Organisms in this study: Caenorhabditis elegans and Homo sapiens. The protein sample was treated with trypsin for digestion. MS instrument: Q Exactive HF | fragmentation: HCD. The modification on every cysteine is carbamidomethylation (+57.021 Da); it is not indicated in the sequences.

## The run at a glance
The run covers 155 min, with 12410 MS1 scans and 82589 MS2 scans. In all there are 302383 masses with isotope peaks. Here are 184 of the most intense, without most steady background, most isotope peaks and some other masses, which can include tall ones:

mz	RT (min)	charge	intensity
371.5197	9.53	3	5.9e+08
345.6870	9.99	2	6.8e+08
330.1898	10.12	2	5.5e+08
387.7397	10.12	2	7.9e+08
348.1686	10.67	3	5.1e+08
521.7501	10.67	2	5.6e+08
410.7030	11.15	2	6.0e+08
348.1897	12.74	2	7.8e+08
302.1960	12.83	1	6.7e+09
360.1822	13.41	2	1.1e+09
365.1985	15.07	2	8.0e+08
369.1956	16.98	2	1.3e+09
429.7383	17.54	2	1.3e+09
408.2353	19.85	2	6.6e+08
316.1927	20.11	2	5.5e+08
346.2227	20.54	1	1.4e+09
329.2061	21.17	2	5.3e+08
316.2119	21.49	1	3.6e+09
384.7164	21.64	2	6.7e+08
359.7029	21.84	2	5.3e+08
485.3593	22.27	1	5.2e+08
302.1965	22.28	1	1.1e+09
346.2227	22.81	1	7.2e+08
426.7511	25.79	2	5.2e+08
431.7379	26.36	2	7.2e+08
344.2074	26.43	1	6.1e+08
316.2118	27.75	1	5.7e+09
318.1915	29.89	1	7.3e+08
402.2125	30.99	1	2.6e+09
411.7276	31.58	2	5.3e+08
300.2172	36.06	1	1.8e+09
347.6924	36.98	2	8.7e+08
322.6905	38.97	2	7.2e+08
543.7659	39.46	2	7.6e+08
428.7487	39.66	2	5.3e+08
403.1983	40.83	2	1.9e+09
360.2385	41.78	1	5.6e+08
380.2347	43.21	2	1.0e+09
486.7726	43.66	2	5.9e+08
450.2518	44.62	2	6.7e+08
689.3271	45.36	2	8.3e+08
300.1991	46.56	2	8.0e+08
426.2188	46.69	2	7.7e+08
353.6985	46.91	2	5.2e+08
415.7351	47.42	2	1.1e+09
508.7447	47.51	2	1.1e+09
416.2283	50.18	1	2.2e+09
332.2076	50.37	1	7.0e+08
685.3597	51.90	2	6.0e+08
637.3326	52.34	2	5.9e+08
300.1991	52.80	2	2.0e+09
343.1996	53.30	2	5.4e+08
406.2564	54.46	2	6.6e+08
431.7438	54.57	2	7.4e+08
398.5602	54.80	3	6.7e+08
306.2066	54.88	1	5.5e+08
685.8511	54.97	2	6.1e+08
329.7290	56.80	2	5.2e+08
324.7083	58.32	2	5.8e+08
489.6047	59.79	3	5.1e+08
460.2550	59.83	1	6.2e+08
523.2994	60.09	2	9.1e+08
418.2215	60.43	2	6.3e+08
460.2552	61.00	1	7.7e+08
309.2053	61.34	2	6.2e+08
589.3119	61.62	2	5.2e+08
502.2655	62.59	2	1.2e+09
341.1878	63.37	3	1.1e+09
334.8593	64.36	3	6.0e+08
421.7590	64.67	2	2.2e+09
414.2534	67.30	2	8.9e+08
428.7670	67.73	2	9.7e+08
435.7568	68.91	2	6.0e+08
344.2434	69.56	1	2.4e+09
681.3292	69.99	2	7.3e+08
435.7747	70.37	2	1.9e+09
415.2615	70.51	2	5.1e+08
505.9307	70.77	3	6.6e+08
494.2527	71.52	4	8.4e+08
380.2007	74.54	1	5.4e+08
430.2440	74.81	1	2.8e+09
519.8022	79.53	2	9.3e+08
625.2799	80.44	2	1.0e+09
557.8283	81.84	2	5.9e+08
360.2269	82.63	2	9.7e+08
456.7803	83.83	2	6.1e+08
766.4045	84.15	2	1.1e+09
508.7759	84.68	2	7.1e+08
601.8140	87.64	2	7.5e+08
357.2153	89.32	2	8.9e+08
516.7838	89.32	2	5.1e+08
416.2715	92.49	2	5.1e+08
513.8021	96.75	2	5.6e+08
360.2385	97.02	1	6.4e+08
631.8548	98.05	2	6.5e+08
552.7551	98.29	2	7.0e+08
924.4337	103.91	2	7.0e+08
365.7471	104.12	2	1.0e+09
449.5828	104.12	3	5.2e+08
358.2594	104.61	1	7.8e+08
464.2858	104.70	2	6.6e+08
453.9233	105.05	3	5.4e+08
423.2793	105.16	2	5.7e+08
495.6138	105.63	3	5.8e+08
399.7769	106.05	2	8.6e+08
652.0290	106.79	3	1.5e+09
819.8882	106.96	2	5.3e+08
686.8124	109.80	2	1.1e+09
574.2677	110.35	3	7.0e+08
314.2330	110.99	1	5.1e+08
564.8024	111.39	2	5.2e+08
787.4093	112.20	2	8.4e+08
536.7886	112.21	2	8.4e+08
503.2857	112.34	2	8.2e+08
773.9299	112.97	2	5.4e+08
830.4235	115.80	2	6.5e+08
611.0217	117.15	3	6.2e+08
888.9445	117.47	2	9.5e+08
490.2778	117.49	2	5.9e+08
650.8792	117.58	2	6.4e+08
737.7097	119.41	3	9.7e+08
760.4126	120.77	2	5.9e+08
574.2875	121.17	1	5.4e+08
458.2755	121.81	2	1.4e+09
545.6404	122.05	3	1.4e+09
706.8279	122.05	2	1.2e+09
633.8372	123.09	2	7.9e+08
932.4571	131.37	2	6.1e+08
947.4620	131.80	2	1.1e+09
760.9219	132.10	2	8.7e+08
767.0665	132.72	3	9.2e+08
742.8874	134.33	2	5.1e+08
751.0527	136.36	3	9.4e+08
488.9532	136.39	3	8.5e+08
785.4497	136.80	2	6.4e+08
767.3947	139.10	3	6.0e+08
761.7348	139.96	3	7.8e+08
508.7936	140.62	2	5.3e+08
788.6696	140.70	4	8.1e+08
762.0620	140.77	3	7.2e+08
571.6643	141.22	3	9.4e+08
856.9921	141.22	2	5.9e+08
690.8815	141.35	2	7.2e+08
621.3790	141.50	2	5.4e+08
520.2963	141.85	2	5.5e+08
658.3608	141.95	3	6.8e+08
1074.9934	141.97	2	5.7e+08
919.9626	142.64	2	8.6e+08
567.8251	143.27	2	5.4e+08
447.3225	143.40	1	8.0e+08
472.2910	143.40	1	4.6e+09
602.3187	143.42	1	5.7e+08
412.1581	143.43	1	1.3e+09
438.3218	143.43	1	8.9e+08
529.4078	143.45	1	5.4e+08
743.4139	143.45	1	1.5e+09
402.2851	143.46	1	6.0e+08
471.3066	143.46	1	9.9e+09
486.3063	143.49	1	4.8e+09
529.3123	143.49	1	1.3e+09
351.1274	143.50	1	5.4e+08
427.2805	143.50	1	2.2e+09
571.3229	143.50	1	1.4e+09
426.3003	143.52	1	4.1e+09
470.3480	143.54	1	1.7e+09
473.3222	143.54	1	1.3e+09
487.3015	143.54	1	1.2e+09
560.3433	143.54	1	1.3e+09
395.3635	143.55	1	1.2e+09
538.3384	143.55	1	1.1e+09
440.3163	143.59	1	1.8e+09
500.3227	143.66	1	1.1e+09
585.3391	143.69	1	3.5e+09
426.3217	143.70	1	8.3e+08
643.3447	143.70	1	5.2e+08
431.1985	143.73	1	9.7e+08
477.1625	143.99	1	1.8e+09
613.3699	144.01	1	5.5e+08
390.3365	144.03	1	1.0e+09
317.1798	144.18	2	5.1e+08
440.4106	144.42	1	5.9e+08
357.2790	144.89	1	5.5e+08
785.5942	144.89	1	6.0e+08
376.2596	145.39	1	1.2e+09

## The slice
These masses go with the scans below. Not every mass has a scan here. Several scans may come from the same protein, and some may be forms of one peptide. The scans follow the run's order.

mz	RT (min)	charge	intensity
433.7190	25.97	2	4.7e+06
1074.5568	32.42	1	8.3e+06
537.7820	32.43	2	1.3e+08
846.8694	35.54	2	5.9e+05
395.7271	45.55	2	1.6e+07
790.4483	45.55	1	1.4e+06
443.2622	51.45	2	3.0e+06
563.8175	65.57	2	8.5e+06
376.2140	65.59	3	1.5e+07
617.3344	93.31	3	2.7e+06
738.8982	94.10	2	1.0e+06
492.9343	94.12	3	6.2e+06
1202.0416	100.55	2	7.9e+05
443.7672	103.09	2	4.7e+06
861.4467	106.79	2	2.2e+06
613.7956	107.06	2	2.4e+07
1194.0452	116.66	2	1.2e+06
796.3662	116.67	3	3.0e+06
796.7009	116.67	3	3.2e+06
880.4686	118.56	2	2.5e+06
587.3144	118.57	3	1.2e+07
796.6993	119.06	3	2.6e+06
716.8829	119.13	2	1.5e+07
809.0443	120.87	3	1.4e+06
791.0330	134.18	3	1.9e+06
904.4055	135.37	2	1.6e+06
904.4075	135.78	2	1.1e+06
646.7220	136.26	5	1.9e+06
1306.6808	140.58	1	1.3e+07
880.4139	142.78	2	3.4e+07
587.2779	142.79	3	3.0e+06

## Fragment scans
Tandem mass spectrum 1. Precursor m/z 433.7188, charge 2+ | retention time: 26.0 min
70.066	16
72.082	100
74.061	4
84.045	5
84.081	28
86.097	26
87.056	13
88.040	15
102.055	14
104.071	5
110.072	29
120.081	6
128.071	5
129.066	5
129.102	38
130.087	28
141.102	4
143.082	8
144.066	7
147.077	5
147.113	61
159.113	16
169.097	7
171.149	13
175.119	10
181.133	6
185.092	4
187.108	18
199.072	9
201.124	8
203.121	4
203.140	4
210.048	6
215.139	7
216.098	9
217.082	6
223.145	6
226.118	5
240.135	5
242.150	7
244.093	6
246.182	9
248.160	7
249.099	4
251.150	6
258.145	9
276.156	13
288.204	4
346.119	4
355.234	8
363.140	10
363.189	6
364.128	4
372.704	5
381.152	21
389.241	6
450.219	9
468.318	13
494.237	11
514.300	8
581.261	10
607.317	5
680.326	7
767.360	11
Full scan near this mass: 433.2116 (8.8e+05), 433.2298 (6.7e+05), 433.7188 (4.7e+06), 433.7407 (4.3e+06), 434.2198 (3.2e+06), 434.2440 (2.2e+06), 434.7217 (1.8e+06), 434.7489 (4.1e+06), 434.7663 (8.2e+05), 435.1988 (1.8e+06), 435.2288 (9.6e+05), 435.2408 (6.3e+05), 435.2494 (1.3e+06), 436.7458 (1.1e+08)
Likeliest peptide: VSVMSSEK
Conf.: 0.99
Competing matches: -
Ion assignments:
147.113	y1
276.156	y2
363.189	y3
450.219	y4
581.261	y5
680.326	y6
767.360	y7
187.108	b2
129.102	y1-H2O
130.087	y1-NH3
258.145	y2-H2O
169.097	b2-H2O
159.113	a2
72.082	imm. V
84.045	imm. E-H2O
84.081	imm. K-NH3
102.055	imm. E

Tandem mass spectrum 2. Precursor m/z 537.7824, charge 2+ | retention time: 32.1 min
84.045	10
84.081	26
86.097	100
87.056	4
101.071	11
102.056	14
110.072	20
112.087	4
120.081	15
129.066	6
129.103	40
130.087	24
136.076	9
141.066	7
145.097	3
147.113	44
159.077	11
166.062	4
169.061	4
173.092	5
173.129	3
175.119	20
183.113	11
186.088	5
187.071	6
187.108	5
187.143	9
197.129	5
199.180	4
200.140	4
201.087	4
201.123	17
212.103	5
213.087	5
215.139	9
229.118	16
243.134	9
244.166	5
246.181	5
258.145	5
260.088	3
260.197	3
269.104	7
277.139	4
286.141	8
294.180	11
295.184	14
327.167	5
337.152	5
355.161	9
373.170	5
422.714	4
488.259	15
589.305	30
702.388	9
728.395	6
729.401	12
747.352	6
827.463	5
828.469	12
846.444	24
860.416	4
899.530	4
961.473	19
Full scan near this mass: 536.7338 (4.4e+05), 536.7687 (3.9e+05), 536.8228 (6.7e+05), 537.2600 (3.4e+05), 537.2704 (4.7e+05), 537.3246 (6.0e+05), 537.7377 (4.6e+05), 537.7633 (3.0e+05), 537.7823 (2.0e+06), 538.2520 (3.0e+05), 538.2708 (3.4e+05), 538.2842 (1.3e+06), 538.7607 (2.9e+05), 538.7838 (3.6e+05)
Likeliest peptide: IDGSITGQQR
Conf.: 0.99
Competing matches: -
Ion assignments:
175.119	y1
488.259	y4
589.305	y5
702.388	y6
846.444	y8
961.473	y9
229.118	b2
286.141	b3
373.170	b4
355.161	b4-H2O
201.123	a2
258.145	a3
260.088	int DGS
84.045	imm. Q-NH3
86.097	imm. L/I
101.071	imm. Q
112.087	imm. R-NH3

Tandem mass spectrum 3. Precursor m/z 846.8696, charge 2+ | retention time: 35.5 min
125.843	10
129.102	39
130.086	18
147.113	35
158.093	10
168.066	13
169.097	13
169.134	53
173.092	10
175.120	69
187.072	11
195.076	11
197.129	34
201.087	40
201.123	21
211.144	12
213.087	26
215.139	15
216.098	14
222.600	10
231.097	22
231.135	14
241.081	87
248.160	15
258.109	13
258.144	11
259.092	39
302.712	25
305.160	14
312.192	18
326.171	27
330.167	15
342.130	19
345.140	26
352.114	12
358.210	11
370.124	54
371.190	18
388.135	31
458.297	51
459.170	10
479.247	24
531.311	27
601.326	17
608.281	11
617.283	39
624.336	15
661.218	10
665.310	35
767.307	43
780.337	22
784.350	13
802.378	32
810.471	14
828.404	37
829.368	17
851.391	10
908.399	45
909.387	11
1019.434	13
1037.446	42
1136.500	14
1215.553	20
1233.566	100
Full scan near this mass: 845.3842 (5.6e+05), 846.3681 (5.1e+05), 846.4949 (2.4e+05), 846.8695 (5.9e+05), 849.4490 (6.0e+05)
Likeliest peptide: EEEAPVEGADGEGTSSK as its M+1 isotope
Conf.: 0.99
Competing matches: -
Ion assignments:
147.113	y1
479.247	y5
608.281	y6
665.310	y7
780.337	y8
851.391	y9
908.399	y10
1037.446	y11
1136.500	y12
1233.566	y13
617.283	y13^2+
259.092	b2
388.135	b3
459.170	b4
784.350	b7
129.102	y1-H2O
130.086	y1-NH3
1019.434	y11-H2O
1215.553	y13-H2O
241.081	b2-H2O
370.124	b3-H2O
231.097	a2
169.097	int AP
169.134	int PV-CO
173.092	int EA-CO
187.072	int EG
197.129	int PV
201.087	int EA
258.109	int EGA
326.171	int PVE
345.140	int GEGT

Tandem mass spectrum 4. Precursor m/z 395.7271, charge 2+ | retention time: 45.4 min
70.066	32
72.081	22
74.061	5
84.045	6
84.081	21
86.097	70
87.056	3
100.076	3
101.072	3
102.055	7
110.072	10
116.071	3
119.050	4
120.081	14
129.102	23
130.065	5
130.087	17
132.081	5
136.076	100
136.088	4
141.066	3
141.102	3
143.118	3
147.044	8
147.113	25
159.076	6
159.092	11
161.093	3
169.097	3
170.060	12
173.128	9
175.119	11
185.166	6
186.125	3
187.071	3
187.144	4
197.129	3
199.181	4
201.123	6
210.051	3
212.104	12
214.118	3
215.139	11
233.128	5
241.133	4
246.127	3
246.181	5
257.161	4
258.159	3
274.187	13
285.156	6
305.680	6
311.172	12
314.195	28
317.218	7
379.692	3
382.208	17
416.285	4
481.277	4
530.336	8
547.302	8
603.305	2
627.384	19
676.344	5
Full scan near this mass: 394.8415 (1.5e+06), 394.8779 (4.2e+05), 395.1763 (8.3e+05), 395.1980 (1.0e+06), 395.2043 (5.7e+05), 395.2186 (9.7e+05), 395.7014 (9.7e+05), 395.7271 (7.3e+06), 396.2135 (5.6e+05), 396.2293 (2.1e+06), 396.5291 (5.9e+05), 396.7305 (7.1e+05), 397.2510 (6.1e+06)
Likeliest peptide: YPNVAVK
Conf.: 0.99
Competing matches: -
Ion assignments:
147.113	y1
246.181	y2
317.218	y3
416.285	y4
530.336	y5
627.384	y6
314.195	y6^2+
129.102	y1-H2O
130.087	y1-NH3
305.680	y6-NH3^2+
233.128	a2
186.125	int NV-CO
212.104	int PN
214.118	int NV
285.156	int NVA
311.172	int PNV
382.208	int PNVA
481.277	int PNVAV
70.066	imm. P
72.081	imm. V
84.081	imm. K-NH3
87.056	imm. N
136.076	imm. Y

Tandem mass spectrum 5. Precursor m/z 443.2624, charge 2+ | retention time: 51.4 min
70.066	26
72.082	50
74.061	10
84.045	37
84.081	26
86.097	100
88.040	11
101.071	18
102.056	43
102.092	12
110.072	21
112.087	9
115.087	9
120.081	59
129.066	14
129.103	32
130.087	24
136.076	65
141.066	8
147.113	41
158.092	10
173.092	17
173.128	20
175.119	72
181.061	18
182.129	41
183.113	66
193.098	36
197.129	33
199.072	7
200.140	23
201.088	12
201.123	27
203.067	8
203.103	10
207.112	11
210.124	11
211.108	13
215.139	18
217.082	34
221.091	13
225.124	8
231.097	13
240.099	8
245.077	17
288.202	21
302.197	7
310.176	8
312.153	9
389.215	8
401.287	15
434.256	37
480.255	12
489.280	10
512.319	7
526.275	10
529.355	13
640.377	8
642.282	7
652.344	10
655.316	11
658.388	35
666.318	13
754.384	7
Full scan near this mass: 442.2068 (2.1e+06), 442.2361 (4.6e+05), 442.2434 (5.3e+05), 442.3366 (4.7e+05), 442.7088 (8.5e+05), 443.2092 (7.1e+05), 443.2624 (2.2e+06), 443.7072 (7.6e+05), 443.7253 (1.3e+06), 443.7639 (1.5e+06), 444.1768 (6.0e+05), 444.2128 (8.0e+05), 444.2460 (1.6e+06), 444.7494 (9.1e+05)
Likeliest peptide: QVEQILR
Conf.: 0.98
Competing matches: -
Ion assignments:
175.119	y1
288.202	y2
401.287	y3
658.388	y5
158.092	y1-NH3
512.319	y4-NH3
640.377	y5-H2O
210.124	b2-H2O
211.108	b2-NH3
101.071	a1
200.140	a2
434.256	prec-H2O^2+
72.082	imm. V
84.045	imm. E-H2O
86.097	imm. L/I
102.056	imm. E
112.087	imm. R-NH3

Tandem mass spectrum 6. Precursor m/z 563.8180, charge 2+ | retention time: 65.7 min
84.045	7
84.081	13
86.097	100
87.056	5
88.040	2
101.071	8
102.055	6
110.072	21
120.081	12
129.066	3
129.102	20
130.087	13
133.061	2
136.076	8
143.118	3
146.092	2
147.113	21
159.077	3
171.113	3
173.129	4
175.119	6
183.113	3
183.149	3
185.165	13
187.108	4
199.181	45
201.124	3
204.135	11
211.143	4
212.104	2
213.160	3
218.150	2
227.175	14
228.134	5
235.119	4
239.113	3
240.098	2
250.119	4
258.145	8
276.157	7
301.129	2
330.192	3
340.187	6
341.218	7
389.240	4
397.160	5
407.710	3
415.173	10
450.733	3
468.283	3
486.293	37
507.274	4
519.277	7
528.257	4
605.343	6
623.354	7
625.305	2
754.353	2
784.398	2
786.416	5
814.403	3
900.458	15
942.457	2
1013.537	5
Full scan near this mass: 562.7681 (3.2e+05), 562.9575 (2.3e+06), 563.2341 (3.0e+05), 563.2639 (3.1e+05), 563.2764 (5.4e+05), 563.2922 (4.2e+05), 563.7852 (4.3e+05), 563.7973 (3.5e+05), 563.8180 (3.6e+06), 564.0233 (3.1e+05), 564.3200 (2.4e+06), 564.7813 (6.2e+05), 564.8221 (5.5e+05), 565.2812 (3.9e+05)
Likeliest peptide: LLNYHPLEK
Conf.: 0.99
Competing matches: -
Ion assignments:
147.113	y1
276.157	y2
389.240	y3
486.293	y4
623.354	y5
786.416	y6
900.458	y7
450.733	y7^2+
1013.537	y8
507.274	y8^2+
227.175	b2
341.218	b3
129.102	y1-H2O
130.087	y1-NH3
258.145	y2-H2O
468.283	y4-H2O
605.343	y5-H2O
199.181	a2
183.149	int PL-CO
211.143	int PL
228.134	int LN
235.119	int HP
301.129	int YH
340.187	int PLE
415.173	int NYH
528.257	int LNYH
84.045	imm. E-H2O
84.081	imm. K-NH3
86.097	imm. L/I
87.056	imm. N
102.055	imm. E
110.072	imm. H
136.076	imm. Y

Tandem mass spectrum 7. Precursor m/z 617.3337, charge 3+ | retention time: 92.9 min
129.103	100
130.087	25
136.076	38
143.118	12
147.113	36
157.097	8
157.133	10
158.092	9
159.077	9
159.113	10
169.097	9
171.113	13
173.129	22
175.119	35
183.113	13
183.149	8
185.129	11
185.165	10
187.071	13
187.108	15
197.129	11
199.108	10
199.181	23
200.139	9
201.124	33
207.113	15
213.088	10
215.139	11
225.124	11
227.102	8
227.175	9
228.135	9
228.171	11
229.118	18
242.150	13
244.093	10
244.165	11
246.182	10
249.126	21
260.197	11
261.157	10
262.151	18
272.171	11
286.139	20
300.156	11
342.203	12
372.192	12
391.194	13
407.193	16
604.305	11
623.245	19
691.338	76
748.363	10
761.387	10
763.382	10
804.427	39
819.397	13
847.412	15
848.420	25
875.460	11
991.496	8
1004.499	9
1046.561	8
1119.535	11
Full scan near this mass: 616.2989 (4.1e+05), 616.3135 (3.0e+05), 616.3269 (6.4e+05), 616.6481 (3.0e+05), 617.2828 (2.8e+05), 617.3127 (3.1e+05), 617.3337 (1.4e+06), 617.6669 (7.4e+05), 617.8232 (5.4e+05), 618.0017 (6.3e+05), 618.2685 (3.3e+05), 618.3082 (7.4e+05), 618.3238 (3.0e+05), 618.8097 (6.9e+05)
Likeliest peptide: KVPPPDLNNAISNVESR
Conf.: 0.99
Competing matches: -
Ion assignments:
175.119	y1
262.151	y2
391.194	y3
604.305	y5
691.338	y6
804.427	y7
875.460	y8
763.382	y14^2+
228.171	b2
1046.561	b10
158.092	y1-NH3
407.193	int PPPD

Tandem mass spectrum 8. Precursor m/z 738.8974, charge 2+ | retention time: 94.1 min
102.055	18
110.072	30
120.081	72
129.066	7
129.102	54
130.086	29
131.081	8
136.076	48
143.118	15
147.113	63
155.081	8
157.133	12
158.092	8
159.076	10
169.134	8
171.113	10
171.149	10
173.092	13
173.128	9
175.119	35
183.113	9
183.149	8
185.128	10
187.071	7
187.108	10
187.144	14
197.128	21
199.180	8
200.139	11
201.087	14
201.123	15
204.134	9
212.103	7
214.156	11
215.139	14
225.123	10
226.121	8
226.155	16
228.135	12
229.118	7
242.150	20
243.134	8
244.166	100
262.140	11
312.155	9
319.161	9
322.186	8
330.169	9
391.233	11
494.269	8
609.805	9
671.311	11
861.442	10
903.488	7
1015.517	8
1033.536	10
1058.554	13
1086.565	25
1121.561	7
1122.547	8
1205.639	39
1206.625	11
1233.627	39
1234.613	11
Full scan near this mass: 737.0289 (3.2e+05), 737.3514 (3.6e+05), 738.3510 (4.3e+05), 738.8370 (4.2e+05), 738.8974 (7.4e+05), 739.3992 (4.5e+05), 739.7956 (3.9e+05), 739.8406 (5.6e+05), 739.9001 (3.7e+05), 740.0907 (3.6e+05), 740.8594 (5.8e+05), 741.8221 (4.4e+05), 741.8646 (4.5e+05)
Likeliest peptide: IQLDREPYAFPK
Conf.: 0.99
Competing matches: -
Ion assignments:
147.113	y1
244.166	y2
391.233	y3
1122.547	y9
242.150	b2
1015.517	b8
1086.565	b9
1233.627	b10
129.102	y1-H2O
130.086	y1-NH3
226.155	y2-H2O
609.805	y10-NH3^2+
225.123	b2-NH3
214.156	a2
1205.639	a10
201.123	int LD-CO
229.118	int LD
102.055	imm. E
120.081	imm. F
136.076	imm. Y

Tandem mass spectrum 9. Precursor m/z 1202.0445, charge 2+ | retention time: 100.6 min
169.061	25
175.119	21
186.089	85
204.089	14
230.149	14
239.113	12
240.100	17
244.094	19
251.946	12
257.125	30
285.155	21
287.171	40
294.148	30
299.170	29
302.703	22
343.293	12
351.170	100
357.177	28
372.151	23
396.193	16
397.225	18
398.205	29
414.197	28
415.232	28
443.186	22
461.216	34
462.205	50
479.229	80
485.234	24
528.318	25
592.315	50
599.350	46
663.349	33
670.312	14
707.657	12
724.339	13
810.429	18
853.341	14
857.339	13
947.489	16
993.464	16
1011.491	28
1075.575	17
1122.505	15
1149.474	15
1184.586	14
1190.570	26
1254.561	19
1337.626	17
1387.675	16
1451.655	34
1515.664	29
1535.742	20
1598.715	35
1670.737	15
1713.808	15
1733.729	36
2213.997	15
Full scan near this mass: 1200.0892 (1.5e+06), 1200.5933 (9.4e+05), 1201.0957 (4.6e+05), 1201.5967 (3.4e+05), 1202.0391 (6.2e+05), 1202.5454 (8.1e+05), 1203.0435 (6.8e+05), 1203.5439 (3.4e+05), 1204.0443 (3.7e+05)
Likeliest peptide: GQLDQQAFNM(+15.99)DQSNFAIQGM(+15.99)K
Conf.: 0.99
Competing matches: -
Ion assignments:
294.148	y2
351.170	y3
479.229	y4
592.315	y5
663.349	y6
810.429	y7
1011.491	y9
1254.561	y11
1515.664	y13
1733.729	y15
186.089	b2
299.170	b3
414.197	b4
670.312	b6
230.149	y2-CH4SO
287.171	y3-CH4SO
415.232	y4-CH4SO
461.216	y4-H2O
462.205	y4-NH3
528.318	y5-CH4SO
599.350	y6-CH4SO
947.489	y9-CH4SO
993.464	y9-H2O
1122.505	y10-NH3
1451.655	y13-CH4SO
169.061	b2-NH3
396.193	b4-H2O
724.339	b7-NH3
244.094	int DQ
257.125	int QQ
357.177	int QLD
372.151	int DQQ
443.186	int DQQA
485.234	int QLDQ

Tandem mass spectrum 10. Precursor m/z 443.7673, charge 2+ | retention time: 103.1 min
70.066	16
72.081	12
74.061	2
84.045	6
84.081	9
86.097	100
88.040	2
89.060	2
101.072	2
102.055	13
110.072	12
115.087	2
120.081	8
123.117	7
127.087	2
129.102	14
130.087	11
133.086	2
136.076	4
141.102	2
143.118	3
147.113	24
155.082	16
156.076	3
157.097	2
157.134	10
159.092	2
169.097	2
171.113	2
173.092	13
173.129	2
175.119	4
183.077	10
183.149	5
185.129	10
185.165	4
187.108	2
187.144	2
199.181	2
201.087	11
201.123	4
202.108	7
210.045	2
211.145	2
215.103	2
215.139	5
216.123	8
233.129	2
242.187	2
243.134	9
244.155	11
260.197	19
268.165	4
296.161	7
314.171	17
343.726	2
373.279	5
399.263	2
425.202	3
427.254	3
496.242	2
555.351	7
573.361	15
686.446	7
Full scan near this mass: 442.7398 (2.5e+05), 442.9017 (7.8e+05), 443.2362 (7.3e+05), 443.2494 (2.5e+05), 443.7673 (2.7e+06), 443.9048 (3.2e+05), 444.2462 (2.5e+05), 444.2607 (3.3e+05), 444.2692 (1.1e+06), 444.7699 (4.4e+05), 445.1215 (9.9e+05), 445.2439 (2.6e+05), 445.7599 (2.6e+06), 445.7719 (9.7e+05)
Likeliest peptide: none found

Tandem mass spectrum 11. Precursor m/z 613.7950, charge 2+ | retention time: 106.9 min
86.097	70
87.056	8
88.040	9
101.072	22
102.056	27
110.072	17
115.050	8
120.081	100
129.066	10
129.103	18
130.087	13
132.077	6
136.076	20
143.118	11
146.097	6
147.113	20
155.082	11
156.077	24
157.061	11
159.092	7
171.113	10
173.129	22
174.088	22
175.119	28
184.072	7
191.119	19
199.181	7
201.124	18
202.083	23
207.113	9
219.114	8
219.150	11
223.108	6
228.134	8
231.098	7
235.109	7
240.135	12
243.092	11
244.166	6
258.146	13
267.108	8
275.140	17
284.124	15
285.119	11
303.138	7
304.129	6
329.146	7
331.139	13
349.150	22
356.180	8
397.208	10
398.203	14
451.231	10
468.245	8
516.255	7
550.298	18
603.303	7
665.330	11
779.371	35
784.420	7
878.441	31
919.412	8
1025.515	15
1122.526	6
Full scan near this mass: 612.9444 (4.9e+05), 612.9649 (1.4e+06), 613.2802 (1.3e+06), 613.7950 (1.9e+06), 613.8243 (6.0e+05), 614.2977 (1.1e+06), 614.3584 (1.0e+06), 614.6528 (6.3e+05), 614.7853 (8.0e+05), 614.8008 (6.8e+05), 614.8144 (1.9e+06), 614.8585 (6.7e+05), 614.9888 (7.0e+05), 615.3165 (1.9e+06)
Likeliest peptide: NSFVNDVFER
Conf.: 0.99
Competing matches: -
Ion assignments:
175.119	y1
451.231	y3
550.298	y4
665.330	y5
779.371	y6
878.441	y7
1025.515	y8
202.083	b2
349.150	b3
184.072	b2-H2O
331.139	b3-H2O
87.056	a1
174.088	a2
329.146	int VND
88.040	imm. D
102.056	imm. E
120.081	imm. F

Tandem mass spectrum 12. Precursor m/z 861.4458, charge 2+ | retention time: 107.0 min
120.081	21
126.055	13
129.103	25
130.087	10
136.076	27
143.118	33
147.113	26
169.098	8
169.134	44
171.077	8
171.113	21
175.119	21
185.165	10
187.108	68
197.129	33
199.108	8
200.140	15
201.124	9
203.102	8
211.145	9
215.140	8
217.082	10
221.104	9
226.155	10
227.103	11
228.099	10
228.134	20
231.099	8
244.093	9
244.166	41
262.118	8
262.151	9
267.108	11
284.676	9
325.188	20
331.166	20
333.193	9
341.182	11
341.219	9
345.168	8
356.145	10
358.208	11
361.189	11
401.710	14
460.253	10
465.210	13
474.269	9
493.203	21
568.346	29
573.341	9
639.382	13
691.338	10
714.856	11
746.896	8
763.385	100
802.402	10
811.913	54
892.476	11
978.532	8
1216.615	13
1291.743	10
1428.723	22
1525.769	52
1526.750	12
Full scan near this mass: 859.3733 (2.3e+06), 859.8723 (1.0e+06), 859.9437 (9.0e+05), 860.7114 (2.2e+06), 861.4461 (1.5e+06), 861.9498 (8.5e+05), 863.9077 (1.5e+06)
Relative to scan 7, the neutral mass is about 128.10 Da lighter. Shared peaks include scan 7's y1, y2, y6 and y14^2+.
Likeliest peptide: VPPPDLNNAISNVESR
Conf.: 0.90
Competing matches: -
Ion assignments:
175.119	y1
262.151	y2
691.338	y6
1216.615	y11
1428.723	y13
714.856	y13^2+
1525.769	y14
763.385	y14^2+
811.913	y15^2+
197.129	b2
169.134	a2

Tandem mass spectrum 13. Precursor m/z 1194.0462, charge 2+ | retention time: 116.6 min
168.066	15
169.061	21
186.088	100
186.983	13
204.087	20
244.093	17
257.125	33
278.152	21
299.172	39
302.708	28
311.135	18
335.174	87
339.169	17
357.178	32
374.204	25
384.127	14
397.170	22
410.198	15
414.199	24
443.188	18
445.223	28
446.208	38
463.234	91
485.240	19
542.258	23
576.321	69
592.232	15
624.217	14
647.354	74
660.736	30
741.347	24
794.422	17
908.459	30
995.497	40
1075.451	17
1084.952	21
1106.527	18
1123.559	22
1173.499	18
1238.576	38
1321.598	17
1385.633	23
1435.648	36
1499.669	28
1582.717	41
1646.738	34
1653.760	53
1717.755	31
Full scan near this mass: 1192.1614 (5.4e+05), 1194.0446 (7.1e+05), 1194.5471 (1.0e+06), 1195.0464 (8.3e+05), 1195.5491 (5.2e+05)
Relative to scan 9, the neutral mass is about 16.00 Da lighter. Recurring here: scan 9's b2, b3 and b4. Shifted by that mass: scan 9's y2 to 278.152, y3 to 335.174, y4 to 463.234, y5 to 576.321, y6 to 647.354.
Likeliest peptide: GQLDQQAFNM(+15.99)DQSNFAIQGMK
Conf.: 0.99
Competing matches: -
Ion assignments:
278.152	y2
335.174	y3
463.234	y4
576.321	y5
647.354	y6
794.422	y7
908.459	y8
995.497	y9
1123.559	y10
1238.576	y11
1385.633	y12
1499.669	y13
1646.738	y14
1717.755	y15
186.088	b2
299.172	b3
414.199	b4
542.258	b5
741.347	b7
445.223	y4-H2O
446.208	y4-NH3
1106.527	y10-NH3
1653.760	y15-CH4SO
169.061	b2-NH3
397.170	b4-NH3
244.093	int DQ
257.125	int QQ
357.178	int QLD
443.188	int DQQA

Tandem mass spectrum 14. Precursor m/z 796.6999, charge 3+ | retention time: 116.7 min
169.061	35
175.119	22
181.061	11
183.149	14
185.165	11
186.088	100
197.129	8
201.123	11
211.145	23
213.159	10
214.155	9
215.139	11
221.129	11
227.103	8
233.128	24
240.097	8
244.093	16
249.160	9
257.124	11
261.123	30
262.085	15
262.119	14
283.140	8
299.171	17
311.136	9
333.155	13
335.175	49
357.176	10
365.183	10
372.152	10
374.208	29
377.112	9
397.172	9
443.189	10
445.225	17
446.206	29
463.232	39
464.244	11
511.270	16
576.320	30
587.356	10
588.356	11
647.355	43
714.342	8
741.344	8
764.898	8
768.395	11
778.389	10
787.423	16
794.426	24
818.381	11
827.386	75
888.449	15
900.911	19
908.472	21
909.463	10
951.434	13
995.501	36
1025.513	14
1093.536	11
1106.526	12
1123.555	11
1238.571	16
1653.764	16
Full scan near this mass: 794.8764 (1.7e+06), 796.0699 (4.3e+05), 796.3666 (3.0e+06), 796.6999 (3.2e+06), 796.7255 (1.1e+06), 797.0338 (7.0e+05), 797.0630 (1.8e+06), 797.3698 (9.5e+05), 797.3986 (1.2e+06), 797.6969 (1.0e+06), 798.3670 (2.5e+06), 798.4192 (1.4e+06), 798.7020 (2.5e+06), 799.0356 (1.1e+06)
Likeliest peptide: GQLDQQAFNM(+15.99)DQSNFAIQGMK as its M+1 isotope
Conf.: 0.99
Competing matches: -
Ion assignments:
335.175	y3
463.232	y4
576.320	y5
647.355	y6
794.426	y7
908.472	y8
995.501	y9
1123.555	y10
1238.571	y11
186.088	b2
299.171	b3
741.344	b7
261.123	y2-NH3
445.225	y4-H2O
446.206	y4-NH3
1106.526	y10-NH3
1653.764	y15-CH4SO
169.061	b2-NH3
397.172	b4-NH3
244.093	int DQ
257.124	int QQ
262.085	int NM(+15.99)
262.119	int FN
333.155	int AFN
357.176	int QLD
372.152	int DQQ
377.112	int NM(+15.99)D
443.189	int DQQA

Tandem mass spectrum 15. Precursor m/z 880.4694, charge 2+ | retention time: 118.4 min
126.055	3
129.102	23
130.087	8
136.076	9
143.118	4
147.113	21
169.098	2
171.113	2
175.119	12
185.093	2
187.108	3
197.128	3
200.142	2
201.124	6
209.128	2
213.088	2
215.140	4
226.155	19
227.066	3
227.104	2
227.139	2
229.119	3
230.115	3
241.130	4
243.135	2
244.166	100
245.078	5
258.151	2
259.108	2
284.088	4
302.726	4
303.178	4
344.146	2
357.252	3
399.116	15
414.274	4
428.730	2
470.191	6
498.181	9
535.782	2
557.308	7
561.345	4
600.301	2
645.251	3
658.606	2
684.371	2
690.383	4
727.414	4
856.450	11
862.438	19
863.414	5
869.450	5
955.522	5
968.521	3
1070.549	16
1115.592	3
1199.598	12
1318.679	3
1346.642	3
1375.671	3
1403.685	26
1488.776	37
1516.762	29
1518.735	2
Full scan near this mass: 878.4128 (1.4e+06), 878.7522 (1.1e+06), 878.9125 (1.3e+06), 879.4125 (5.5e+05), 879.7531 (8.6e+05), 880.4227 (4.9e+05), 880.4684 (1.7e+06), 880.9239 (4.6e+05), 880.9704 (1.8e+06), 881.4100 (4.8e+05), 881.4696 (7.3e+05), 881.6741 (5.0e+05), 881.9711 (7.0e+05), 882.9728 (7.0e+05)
Likeliest peptide: TRVAEGLEVDEFGLPK
Conf.: 0.99
Competing matches: -
Ion assignments:
147.113	y1
244.166	y2
357.252	y3
414.274	y4
561.345	y5
690.383	y6
557.308	b5
727.414	b7
856.450	b8
428.730	b8^2+
955.522	b9
1070.549	b10
535.782	b10^2+
1199.598	b11
600.301	b11^2+
1346.642	b12
1403.685	b13
1516.762	b14
129.102	y1-H2O
130.087	y1-NH3
226.155	y2-H2O
227.139	y2-NH3
241.130	b2-NH3
1488.776	a14
143.118	int VA-CO
171.113	int VA
201.124	int EV-CO
215.140	int LE-CO
227.066	int DE-H2O
229.119	int EV
243.135	int LE
245.078	int DE
344.146	int EVD

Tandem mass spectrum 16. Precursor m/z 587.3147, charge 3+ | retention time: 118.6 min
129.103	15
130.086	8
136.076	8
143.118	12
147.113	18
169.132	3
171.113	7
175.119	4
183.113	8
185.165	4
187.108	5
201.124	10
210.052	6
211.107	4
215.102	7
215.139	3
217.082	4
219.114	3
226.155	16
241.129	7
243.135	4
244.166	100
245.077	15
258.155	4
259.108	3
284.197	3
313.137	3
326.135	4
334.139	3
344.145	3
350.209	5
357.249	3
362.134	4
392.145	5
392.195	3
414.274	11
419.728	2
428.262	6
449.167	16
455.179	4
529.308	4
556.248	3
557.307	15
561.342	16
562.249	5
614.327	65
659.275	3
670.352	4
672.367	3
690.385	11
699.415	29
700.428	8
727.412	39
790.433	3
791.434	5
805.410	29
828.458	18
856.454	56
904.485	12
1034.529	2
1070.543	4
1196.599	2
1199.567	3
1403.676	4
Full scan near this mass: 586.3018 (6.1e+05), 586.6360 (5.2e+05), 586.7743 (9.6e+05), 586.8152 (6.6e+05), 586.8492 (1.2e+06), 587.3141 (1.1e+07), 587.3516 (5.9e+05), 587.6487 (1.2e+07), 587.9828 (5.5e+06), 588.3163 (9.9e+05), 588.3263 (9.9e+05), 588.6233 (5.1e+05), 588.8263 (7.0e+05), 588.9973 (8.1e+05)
Same neutral mass as scan 15, in a different charge state and at about the same time. Recurring here: scan 15's b10, b13, y1, y2, y3, y4, y5 and y6.
Likeliest peptide: TRVAEGLEVDEFGLPK
Conf.: 0.99
Competing matches: -
Ion assignments:
147.113	y1
244.166	y2
357.249	y3
414.274	y4
561.342	y5
690.385	y6
805.410	y7
904.485	y8
258.155	b2
428.262	b4
557.307	b5
614.327	b6
727.412	b7
856.454	b8
1070.543	b10
1403.676	b13
129.103	y1-H2O
130.086	y1-NH3
226.155	y2-H2O
672.367	y6-H2O
241.129	b2-NH3
419.728	b8-H2O^2+
529.308	a5
699.415	a7
828.458	a8
143.118	int VA-CO
171.113	int VA
187.108	int VD-CO
215.102	int VD
215.139	int LE-CO
217.082	int DE-CO
243.135	int LE
245.077	int DE
326.135	int EVD-H2O
334.139	int EFG
344.145	int EVD
392.145	int DEF
449.167	int DEFG

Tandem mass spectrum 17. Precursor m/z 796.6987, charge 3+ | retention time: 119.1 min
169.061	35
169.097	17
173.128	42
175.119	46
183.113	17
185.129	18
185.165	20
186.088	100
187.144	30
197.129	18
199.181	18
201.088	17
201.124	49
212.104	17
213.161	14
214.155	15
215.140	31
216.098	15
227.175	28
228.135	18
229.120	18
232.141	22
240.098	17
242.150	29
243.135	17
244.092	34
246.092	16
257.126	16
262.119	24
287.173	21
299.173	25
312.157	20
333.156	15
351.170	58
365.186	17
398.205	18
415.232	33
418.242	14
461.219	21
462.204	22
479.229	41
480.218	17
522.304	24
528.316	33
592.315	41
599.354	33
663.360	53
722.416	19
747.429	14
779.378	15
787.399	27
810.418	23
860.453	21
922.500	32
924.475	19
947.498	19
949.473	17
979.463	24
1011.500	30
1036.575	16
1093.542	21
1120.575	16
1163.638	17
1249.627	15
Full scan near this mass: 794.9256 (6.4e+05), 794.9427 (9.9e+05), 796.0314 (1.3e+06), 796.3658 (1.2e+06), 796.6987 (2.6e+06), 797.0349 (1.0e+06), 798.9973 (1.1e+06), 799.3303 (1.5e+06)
Likeliest peptide: GQLDQQAFNMDQSNFAIQGM(+15.99)K as its M+1 isotope
Conf.: 0.85
Competing matches: -
Ion assignments:
351.170	y3
479.229	y4
592.315	y5
663.360	y6
810.418	y7
924.475	y8
1011.500	y9
186.088	b2
299.173	b3
287.173	y3-CH4SO
415.232	y4-CH4SO
461.219	y4-H2O
462.204	y4-NH3
528.316	y5-CH4SO
599.354	y6-CH4SO
947.498	y9-CH4SO
169.061	b2-NH3
333.156	int AFN

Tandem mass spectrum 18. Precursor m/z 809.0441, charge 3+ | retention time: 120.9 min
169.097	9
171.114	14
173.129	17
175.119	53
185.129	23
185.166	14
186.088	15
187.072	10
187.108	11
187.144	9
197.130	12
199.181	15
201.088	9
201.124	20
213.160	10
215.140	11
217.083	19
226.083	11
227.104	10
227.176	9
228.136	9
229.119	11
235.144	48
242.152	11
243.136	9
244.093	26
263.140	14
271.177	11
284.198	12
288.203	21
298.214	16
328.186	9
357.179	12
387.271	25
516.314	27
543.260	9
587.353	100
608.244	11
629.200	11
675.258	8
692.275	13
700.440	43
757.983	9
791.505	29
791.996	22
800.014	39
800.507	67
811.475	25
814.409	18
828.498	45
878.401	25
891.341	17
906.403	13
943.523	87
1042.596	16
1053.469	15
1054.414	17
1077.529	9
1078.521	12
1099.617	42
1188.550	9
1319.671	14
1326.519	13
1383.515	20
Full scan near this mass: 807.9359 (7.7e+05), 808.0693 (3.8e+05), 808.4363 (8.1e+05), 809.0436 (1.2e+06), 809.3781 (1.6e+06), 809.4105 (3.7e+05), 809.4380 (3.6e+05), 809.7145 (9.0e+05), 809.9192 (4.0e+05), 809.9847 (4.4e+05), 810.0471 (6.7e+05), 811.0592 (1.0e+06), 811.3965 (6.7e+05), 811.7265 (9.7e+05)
Likeliest peptide: YVDCHTDYSGQGVDQLAEVIR
Conf.: 0.99
Competing matches: -
Ion assignments:
175.119	y1
288.203	y2
387.271	y3
516.314	y4
587.353	y5
700.440	y6
828.498	y7
943.523	y8
1042.596	y9
1099.617	y10
263.140	b2
675.258	b5
891.341	b7
1054.414	b8
1326.519	b11
1383.515	b12
692.275	b12^2+
271.177	y2-NH3
811.475	y7-NH3
235.144	a2
185.129	int LA
185.166	int VI-CO
186.088	int GQ
201.088	int AE
201.124	int EV-CO
213.160	int VI
217.083	int TD
229.119	int EV
242.152	int QL
244.093	int DQ
357.179	int DQL

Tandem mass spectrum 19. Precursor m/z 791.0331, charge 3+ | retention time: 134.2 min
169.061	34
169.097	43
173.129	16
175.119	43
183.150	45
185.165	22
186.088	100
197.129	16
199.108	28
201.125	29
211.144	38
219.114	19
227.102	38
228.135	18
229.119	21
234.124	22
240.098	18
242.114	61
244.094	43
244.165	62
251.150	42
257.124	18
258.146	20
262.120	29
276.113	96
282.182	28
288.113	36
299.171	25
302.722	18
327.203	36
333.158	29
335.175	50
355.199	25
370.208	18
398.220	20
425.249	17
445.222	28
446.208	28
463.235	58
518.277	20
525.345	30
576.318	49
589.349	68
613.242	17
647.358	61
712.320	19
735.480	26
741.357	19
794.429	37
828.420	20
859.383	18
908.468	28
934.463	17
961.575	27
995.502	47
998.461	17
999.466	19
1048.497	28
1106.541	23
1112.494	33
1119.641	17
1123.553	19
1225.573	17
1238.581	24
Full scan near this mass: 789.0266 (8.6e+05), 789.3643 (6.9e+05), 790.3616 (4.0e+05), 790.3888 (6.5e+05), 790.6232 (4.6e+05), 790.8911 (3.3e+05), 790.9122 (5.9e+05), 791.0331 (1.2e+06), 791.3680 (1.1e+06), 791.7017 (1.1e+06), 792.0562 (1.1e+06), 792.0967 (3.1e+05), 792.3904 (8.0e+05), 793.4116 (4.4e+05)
Compared with scan 13, this peptide measures about 16.00 Da lighter. The peaks in common include that scan's y4, y5, y6, y7, y8, y9, y10 and y11.
Likeliest peptide: GQLDQQAFNMDQSNFAIQGMK
Conf.: 0.99
Competing matches: -
Ion assignments:
335.175	y3
463.235	y4
576.318	y5
647.358	y6
794.429	y7
908.468	y8
995.502	y9
1123.553	y10
1238.581	y11
186.088	b2
299.171	b3
741.357	b7
445.222	y4-H2O
446.208	y4-NH3
1106.541	y10-NH3
169.061	b2-NH3
333.158	int AFN
370.208	int AIQG
Probable co-eluting peptide: SGPLLNFM(+15.99)ADLEEK/2 at m/z 790.39, with b3 242.114, b4 355.199, y9 1112.494, y10 1225.573

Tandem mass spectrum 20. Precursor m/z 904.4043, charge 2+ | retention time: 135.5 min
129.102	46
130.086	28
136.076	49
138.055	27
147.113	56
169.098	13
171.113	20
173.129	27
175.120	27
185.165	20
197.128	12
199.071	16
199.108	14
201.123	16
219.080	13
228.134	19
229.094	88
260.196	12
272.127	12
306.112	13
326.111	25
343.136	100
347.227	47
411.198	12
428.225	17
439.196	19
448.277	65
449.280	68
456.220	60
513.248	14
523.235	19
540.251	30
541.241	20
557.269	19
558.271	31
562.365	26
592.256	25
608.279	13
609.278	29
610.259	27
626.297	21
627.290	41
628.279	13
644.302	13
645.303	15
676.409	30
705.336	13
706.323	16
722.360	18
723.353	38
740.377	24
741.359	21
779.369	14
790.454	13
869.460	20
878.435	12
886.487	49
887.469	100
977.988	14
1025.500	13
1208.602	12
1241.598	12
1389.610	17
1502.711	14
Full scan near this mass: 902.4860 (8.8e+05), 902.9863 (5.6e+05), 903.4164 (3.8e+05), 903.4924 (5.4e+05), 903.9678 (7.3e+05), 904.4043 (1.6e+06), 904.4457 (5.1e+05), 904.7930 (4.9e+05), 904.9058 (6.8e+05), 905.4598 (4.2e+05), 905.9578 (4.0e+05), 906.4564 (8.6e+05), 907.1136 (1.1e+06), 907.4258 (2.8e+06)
Likeliest peptide: AM(+15.99)SIM(+31.99)NSFVNDVFER
Conf.: 0.40
Competing matches: -
Ion assignments:
175.120	y1
779.369	y6
878.435	y7
1025.500	y8
1389.610	y11
1502.711	y12
219.080	b2
306.112	b3

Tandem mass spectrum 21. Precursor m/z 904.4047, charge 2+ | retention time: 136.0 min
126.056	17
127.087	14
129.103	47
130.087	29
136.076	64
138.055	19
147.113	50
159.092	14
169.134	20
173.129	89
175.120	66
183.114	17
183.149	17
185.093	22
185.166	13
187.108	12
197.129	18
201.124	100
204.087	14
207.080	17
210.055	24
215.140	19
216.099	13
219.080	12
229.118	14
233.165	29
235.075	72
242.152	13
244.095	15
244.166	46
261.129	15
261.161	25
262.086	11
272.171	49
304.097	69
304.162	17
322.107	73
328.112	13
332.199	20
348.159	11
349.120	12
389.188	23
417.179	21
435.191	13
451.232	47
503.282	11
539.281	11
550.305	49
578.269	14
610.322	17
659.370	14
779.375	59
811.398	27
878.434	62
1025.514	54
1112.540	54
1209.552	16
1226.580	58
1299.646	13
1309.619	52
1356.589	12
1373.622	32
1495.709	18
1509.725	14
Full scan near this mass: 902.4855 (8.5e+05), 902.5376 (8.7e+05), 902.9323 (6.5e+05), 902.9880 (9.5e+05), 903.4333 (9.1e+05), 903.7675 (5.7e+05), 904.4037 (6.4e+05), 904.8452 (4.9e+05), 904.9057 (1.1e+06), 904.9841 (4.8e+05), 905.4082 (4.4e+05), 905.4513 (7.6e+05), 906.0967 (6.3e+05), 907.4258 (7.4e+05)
Against scan 11, the neutral mass is about 581.22 Da heavier. The peaks in common include scan 11's y1, y3, y4, y6, y7 and y8.
Likeliest peptide: AM(+31.99)SIM(+15.99)NSFVNDVFER
Conf.: 0.90
Competing matches: -
Ion assignments:
175.120	y1
304.162	y2
451.232	y3
550.305	y4
779.375	y6
878.434	y7
1025.514	y8
1112.540	y9
1226.580	y10
1373.622	y11
235.075	b2
322.107	b3
435.191	b4
1209.552	y10-NH3
1309.619	y11-CH4SO
1356.589	y11-NH3
304.097	b3-H2O
417.179	b4-H2O
207.080	a2
173.129	int SI-CO
183.114	int SI-H2O
201.124	int SI
261.129	int IM(+15.99)
262.086	int M(+15.99)N
348.159	int SIM(+15.99)
349.120	int M(+15.99)NS

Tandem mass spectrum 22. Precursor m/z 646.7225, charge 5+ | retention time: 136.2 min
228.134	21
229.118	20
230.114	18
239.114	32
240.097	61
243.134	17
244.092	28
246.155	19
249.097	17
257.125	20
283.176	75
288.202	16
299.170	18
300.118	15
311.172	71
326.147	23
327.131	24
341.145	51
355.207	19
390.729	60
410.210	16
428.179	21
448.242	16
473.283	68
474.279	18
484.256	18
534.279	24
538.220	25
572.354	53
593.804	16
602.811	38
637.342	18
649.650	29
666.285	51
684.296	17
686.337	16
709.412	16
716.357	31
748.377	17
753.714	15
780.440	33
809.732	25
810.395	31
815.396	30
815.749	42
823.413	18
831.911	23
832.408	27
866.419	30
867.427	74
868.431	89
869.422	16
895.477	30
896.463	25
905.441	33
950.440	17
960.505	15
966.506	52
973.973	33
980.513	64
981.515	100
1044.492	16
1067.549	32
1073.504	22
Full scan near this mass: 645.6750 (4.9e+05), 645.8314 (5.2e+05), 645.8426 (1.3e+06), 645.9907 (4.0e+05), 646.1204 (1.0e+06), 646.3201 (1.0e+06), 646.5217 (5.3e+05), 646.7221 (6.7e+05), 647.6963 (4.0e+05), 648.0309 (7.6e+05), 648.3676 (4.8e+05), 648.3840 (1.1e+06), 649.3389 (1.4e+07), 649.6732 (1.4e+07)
Likeliest peptide: QQSPDQVGQLAQHFSELEHTADAHVNIAR as its M+3 isotope
Conf.: 0.99
Competing matches: -
Ion assignments:
246.155	y2
473.283	y4
572.354	y5
709.412	y6
355.207	y6^2+
780.440	y7
390.729	y7^2+
895.477	y8
448.242	y8^2+
966.506	y9
1067.549	y10
534.279	y10^2+
602.811	y11^2+
831.911	y15^2+
905.441	y16^2+
973.973	y17^2+
649.650	y17^3+
1073.504	y19^2+
753.714	y20^3+
815.396	y22^3+
257.125	b2
684.296	b6
593.804	y11-H2O^2+
823.413	y15-NH3^2+
239.114	b2-H2O
240.097	b2-NH3
326.147	b3-H2O
327.131	b3-NH3
538.220	b5-H2O
666.285	b6-H2O
950.440	b9-H2O
228.134	int QV
243.134	int EL
244.092	int DQ
299.170	int GQL
300.118	int SPD
341.145	int PDQ
428.179	int QSPD
832.408	y15^2+ iso1

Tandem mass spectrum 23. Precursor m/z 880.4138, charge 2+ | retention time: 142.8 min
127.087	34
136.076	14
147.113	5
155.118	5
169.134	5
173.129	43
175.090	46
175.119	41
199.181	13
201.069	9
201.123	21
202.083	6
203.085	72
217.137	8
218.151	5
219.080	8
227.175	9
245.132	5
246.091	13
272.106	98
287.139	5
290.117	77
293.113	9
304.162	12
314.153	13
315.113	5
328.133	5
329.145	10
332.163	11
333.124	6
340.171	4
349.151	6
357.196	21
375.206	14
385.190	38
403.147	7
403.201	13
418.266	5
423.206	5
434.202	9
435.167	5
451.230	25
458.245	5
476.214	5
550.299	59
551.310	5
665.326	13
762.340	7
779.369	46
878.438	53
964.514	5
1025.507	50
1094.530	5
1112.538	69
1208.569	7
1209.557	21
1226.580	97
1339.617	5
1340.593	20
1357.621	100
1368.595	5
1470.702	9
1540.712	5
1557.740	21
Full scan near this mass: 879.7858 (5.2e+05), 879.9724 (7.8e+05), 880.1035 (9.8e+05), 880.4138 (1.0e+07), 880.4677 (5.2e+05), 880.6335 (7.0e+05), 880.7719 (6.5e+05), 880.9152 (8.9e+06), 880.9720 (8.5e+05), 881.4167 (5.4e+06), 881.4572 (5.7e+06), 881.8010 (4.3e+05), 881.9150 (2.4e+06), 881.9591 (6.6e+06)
Against scan 11, this peptide measures about 533.24 Da heavier. Shared peaks include that scan's y1, y3, y4, y5, y6, y7 and y8.
Likeliest peptide: AMSIMNSFVNDVFER
Conf.: 0.99
Competing matches: -
Ion assignments:
175.119	y1
304.162	y2
451.230	y3
550.299	y4
665.326	y5
779.369	y6
878.438	y7
1025.507	y8
1112.538	y9
1226.580	y10
1357.621	y11
1470.702	y12
1557.740	y13
203.085	b2
290.117	b3
403.201	b4
287.139	y2-NH3
434.202	y3-NH3
762.340	y6-NH3
1094.530	y9-H2O
1208.569	y10-H2O
1209.557	y10-NH3
1339.617	y11-H2O
1340.593	y11-NH3
1540.712	y13-NH3
272.106	b3-H2O
385.190	b4-H2O
175.090	a2
375.206	a4
173.129	int SI-CO
201.069	int MS-H2O
201.123	int SI
202.083	int NS
217.137	int IM-CO
219.080	int MS
245.132	int IM
246.091	int MN
314.153	int MSI-H2O
315.113	int MNS-H2O
329.145	int VND
332.163	int MSI
333.124	int MNS
349.151	int NSF
476.214	int FVND

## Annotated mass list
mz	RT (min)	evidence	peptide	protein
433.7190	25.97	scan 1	VSVMSSEK	C04H5.7
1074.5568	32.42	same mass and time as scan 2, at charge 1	IDGSITGQQR	chd-3
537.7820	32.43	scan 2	IDGSITGQQR	chd-3
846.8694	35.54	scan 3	EEEAPVEGADGEGTSSK as its M+1 isotope	chd-3
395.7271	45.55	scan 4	YPNVAVK	C04H5.7
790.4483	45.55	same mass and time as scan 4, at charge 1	YPNVAVK	C04H5.7
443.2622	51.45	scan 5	QVEQILR	Thymidylate synthase (Q9Y052)
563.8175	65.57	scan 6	LLNYHPLEK	rpb-10
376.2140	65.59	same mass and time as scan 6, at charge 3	LLNYHPLEK	rpb-10
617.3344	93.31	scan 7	KVPPPDLNNAISNVESR	vps-60
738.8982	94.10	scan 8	IQLDREPYAFPK	Thymidylate synthase (Q9Y052)
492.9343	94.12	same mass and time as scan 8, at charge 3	IQLDREPYAFPK	Thymidylate synthase (Q9Y052)
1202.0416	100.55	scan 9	GQLDQQAFNM(+15.99)DQSNFAIQGM(+15.99)K	vps-60
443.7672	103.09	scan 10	not assigned	-
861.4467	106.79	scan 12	VPPPDLNNAISNVESR	vps-60
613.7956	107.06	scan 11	NSFVNDVFER	his-41 (or a close relative)
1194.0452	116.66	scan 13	GQLDQQAFNM(+15.99)DQSNFAIQGMK	vps-60
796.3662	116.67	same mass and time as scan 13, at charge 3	GQLDQQAFNM(+15.99)DQSNFAIQGMK	vps-60
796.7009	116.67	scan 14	GQLDQQAFNM(+15.99)DQSNFAIQGMK as its M+1 isotope	vps-60
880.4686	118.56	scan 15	TRVAEGLEVDEFGLPK	vps-60
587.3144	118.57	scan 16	TRVAEGLEVDEFGLPK	vps-60
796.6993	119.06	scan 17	GQLDQQAFNMDQSNFAIQGM(+15.99)K as its M+1 isotope	vps-60
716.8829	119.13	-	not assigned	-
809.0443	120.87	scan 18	YVDCHTDYSGQGVDQLAEVIR	Thymidylate synthase (Q9Y052)
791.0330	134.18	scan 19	GQLDQQAFNMDQSNFAIQGMK	vps-60
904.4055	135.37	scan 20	AM(+15.99)SIM(+31.99)NSFVNDVFER (only a guess)	his-41 (or a close relative), if the peptide is right
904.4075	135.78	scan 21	AM(+31.99)SIM(+15.99)NSFVNDVFER	his-41 (or a close relative)
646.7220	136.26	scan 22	QQSPDQVGQLAQHFSELEHTADAHVNIAR as its M+3 isotope	chd-3
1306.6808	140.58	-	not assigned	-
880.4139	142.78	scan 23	AMSIMNSFVNDVFER	his-41 (or a close relative)
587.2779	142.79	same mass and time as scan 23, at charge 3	AMSIMNSFVNDVFER	his-41 (or a close relative)

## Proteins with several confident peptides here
- Scans 1 and 4: 2 peptides of Toxin (C04H5.7, A5Z2V2). These scans cover residues 30-37 and 85-91 of its 98 residues.
- Scans 2, 3 and 22: 3 peptides of Chromodomain-helicase-DNA-binding protein 3 homolog (chd-3, Q22516). These scans cover residues 986-995, 1120-1136 and 1600-1628 of its 1787 residues.
- Scans 5, 8 and 18: 3 peptides of Thymidylate synthase (Q9Y052). These scans cover residues 37-43, 148-168 and 269-280 of its 315 residues.
- Scans 7, 9, 12, 13, 14, 15, 16, 17 and 19: 4 peptides of Charged multivesicular body protein 5 (vps-60, O16458). These scans cover residues 10-26, 79-99 and 199-214 of its 217 residues.
- Scans 11, 21 and 23: 2 peptides of Probable histone H2B 3 (his-41, Q27484). These scans cover residues 56-70 of its 123 residues. Each could also come from a close relative. Scan 20 may belong here too.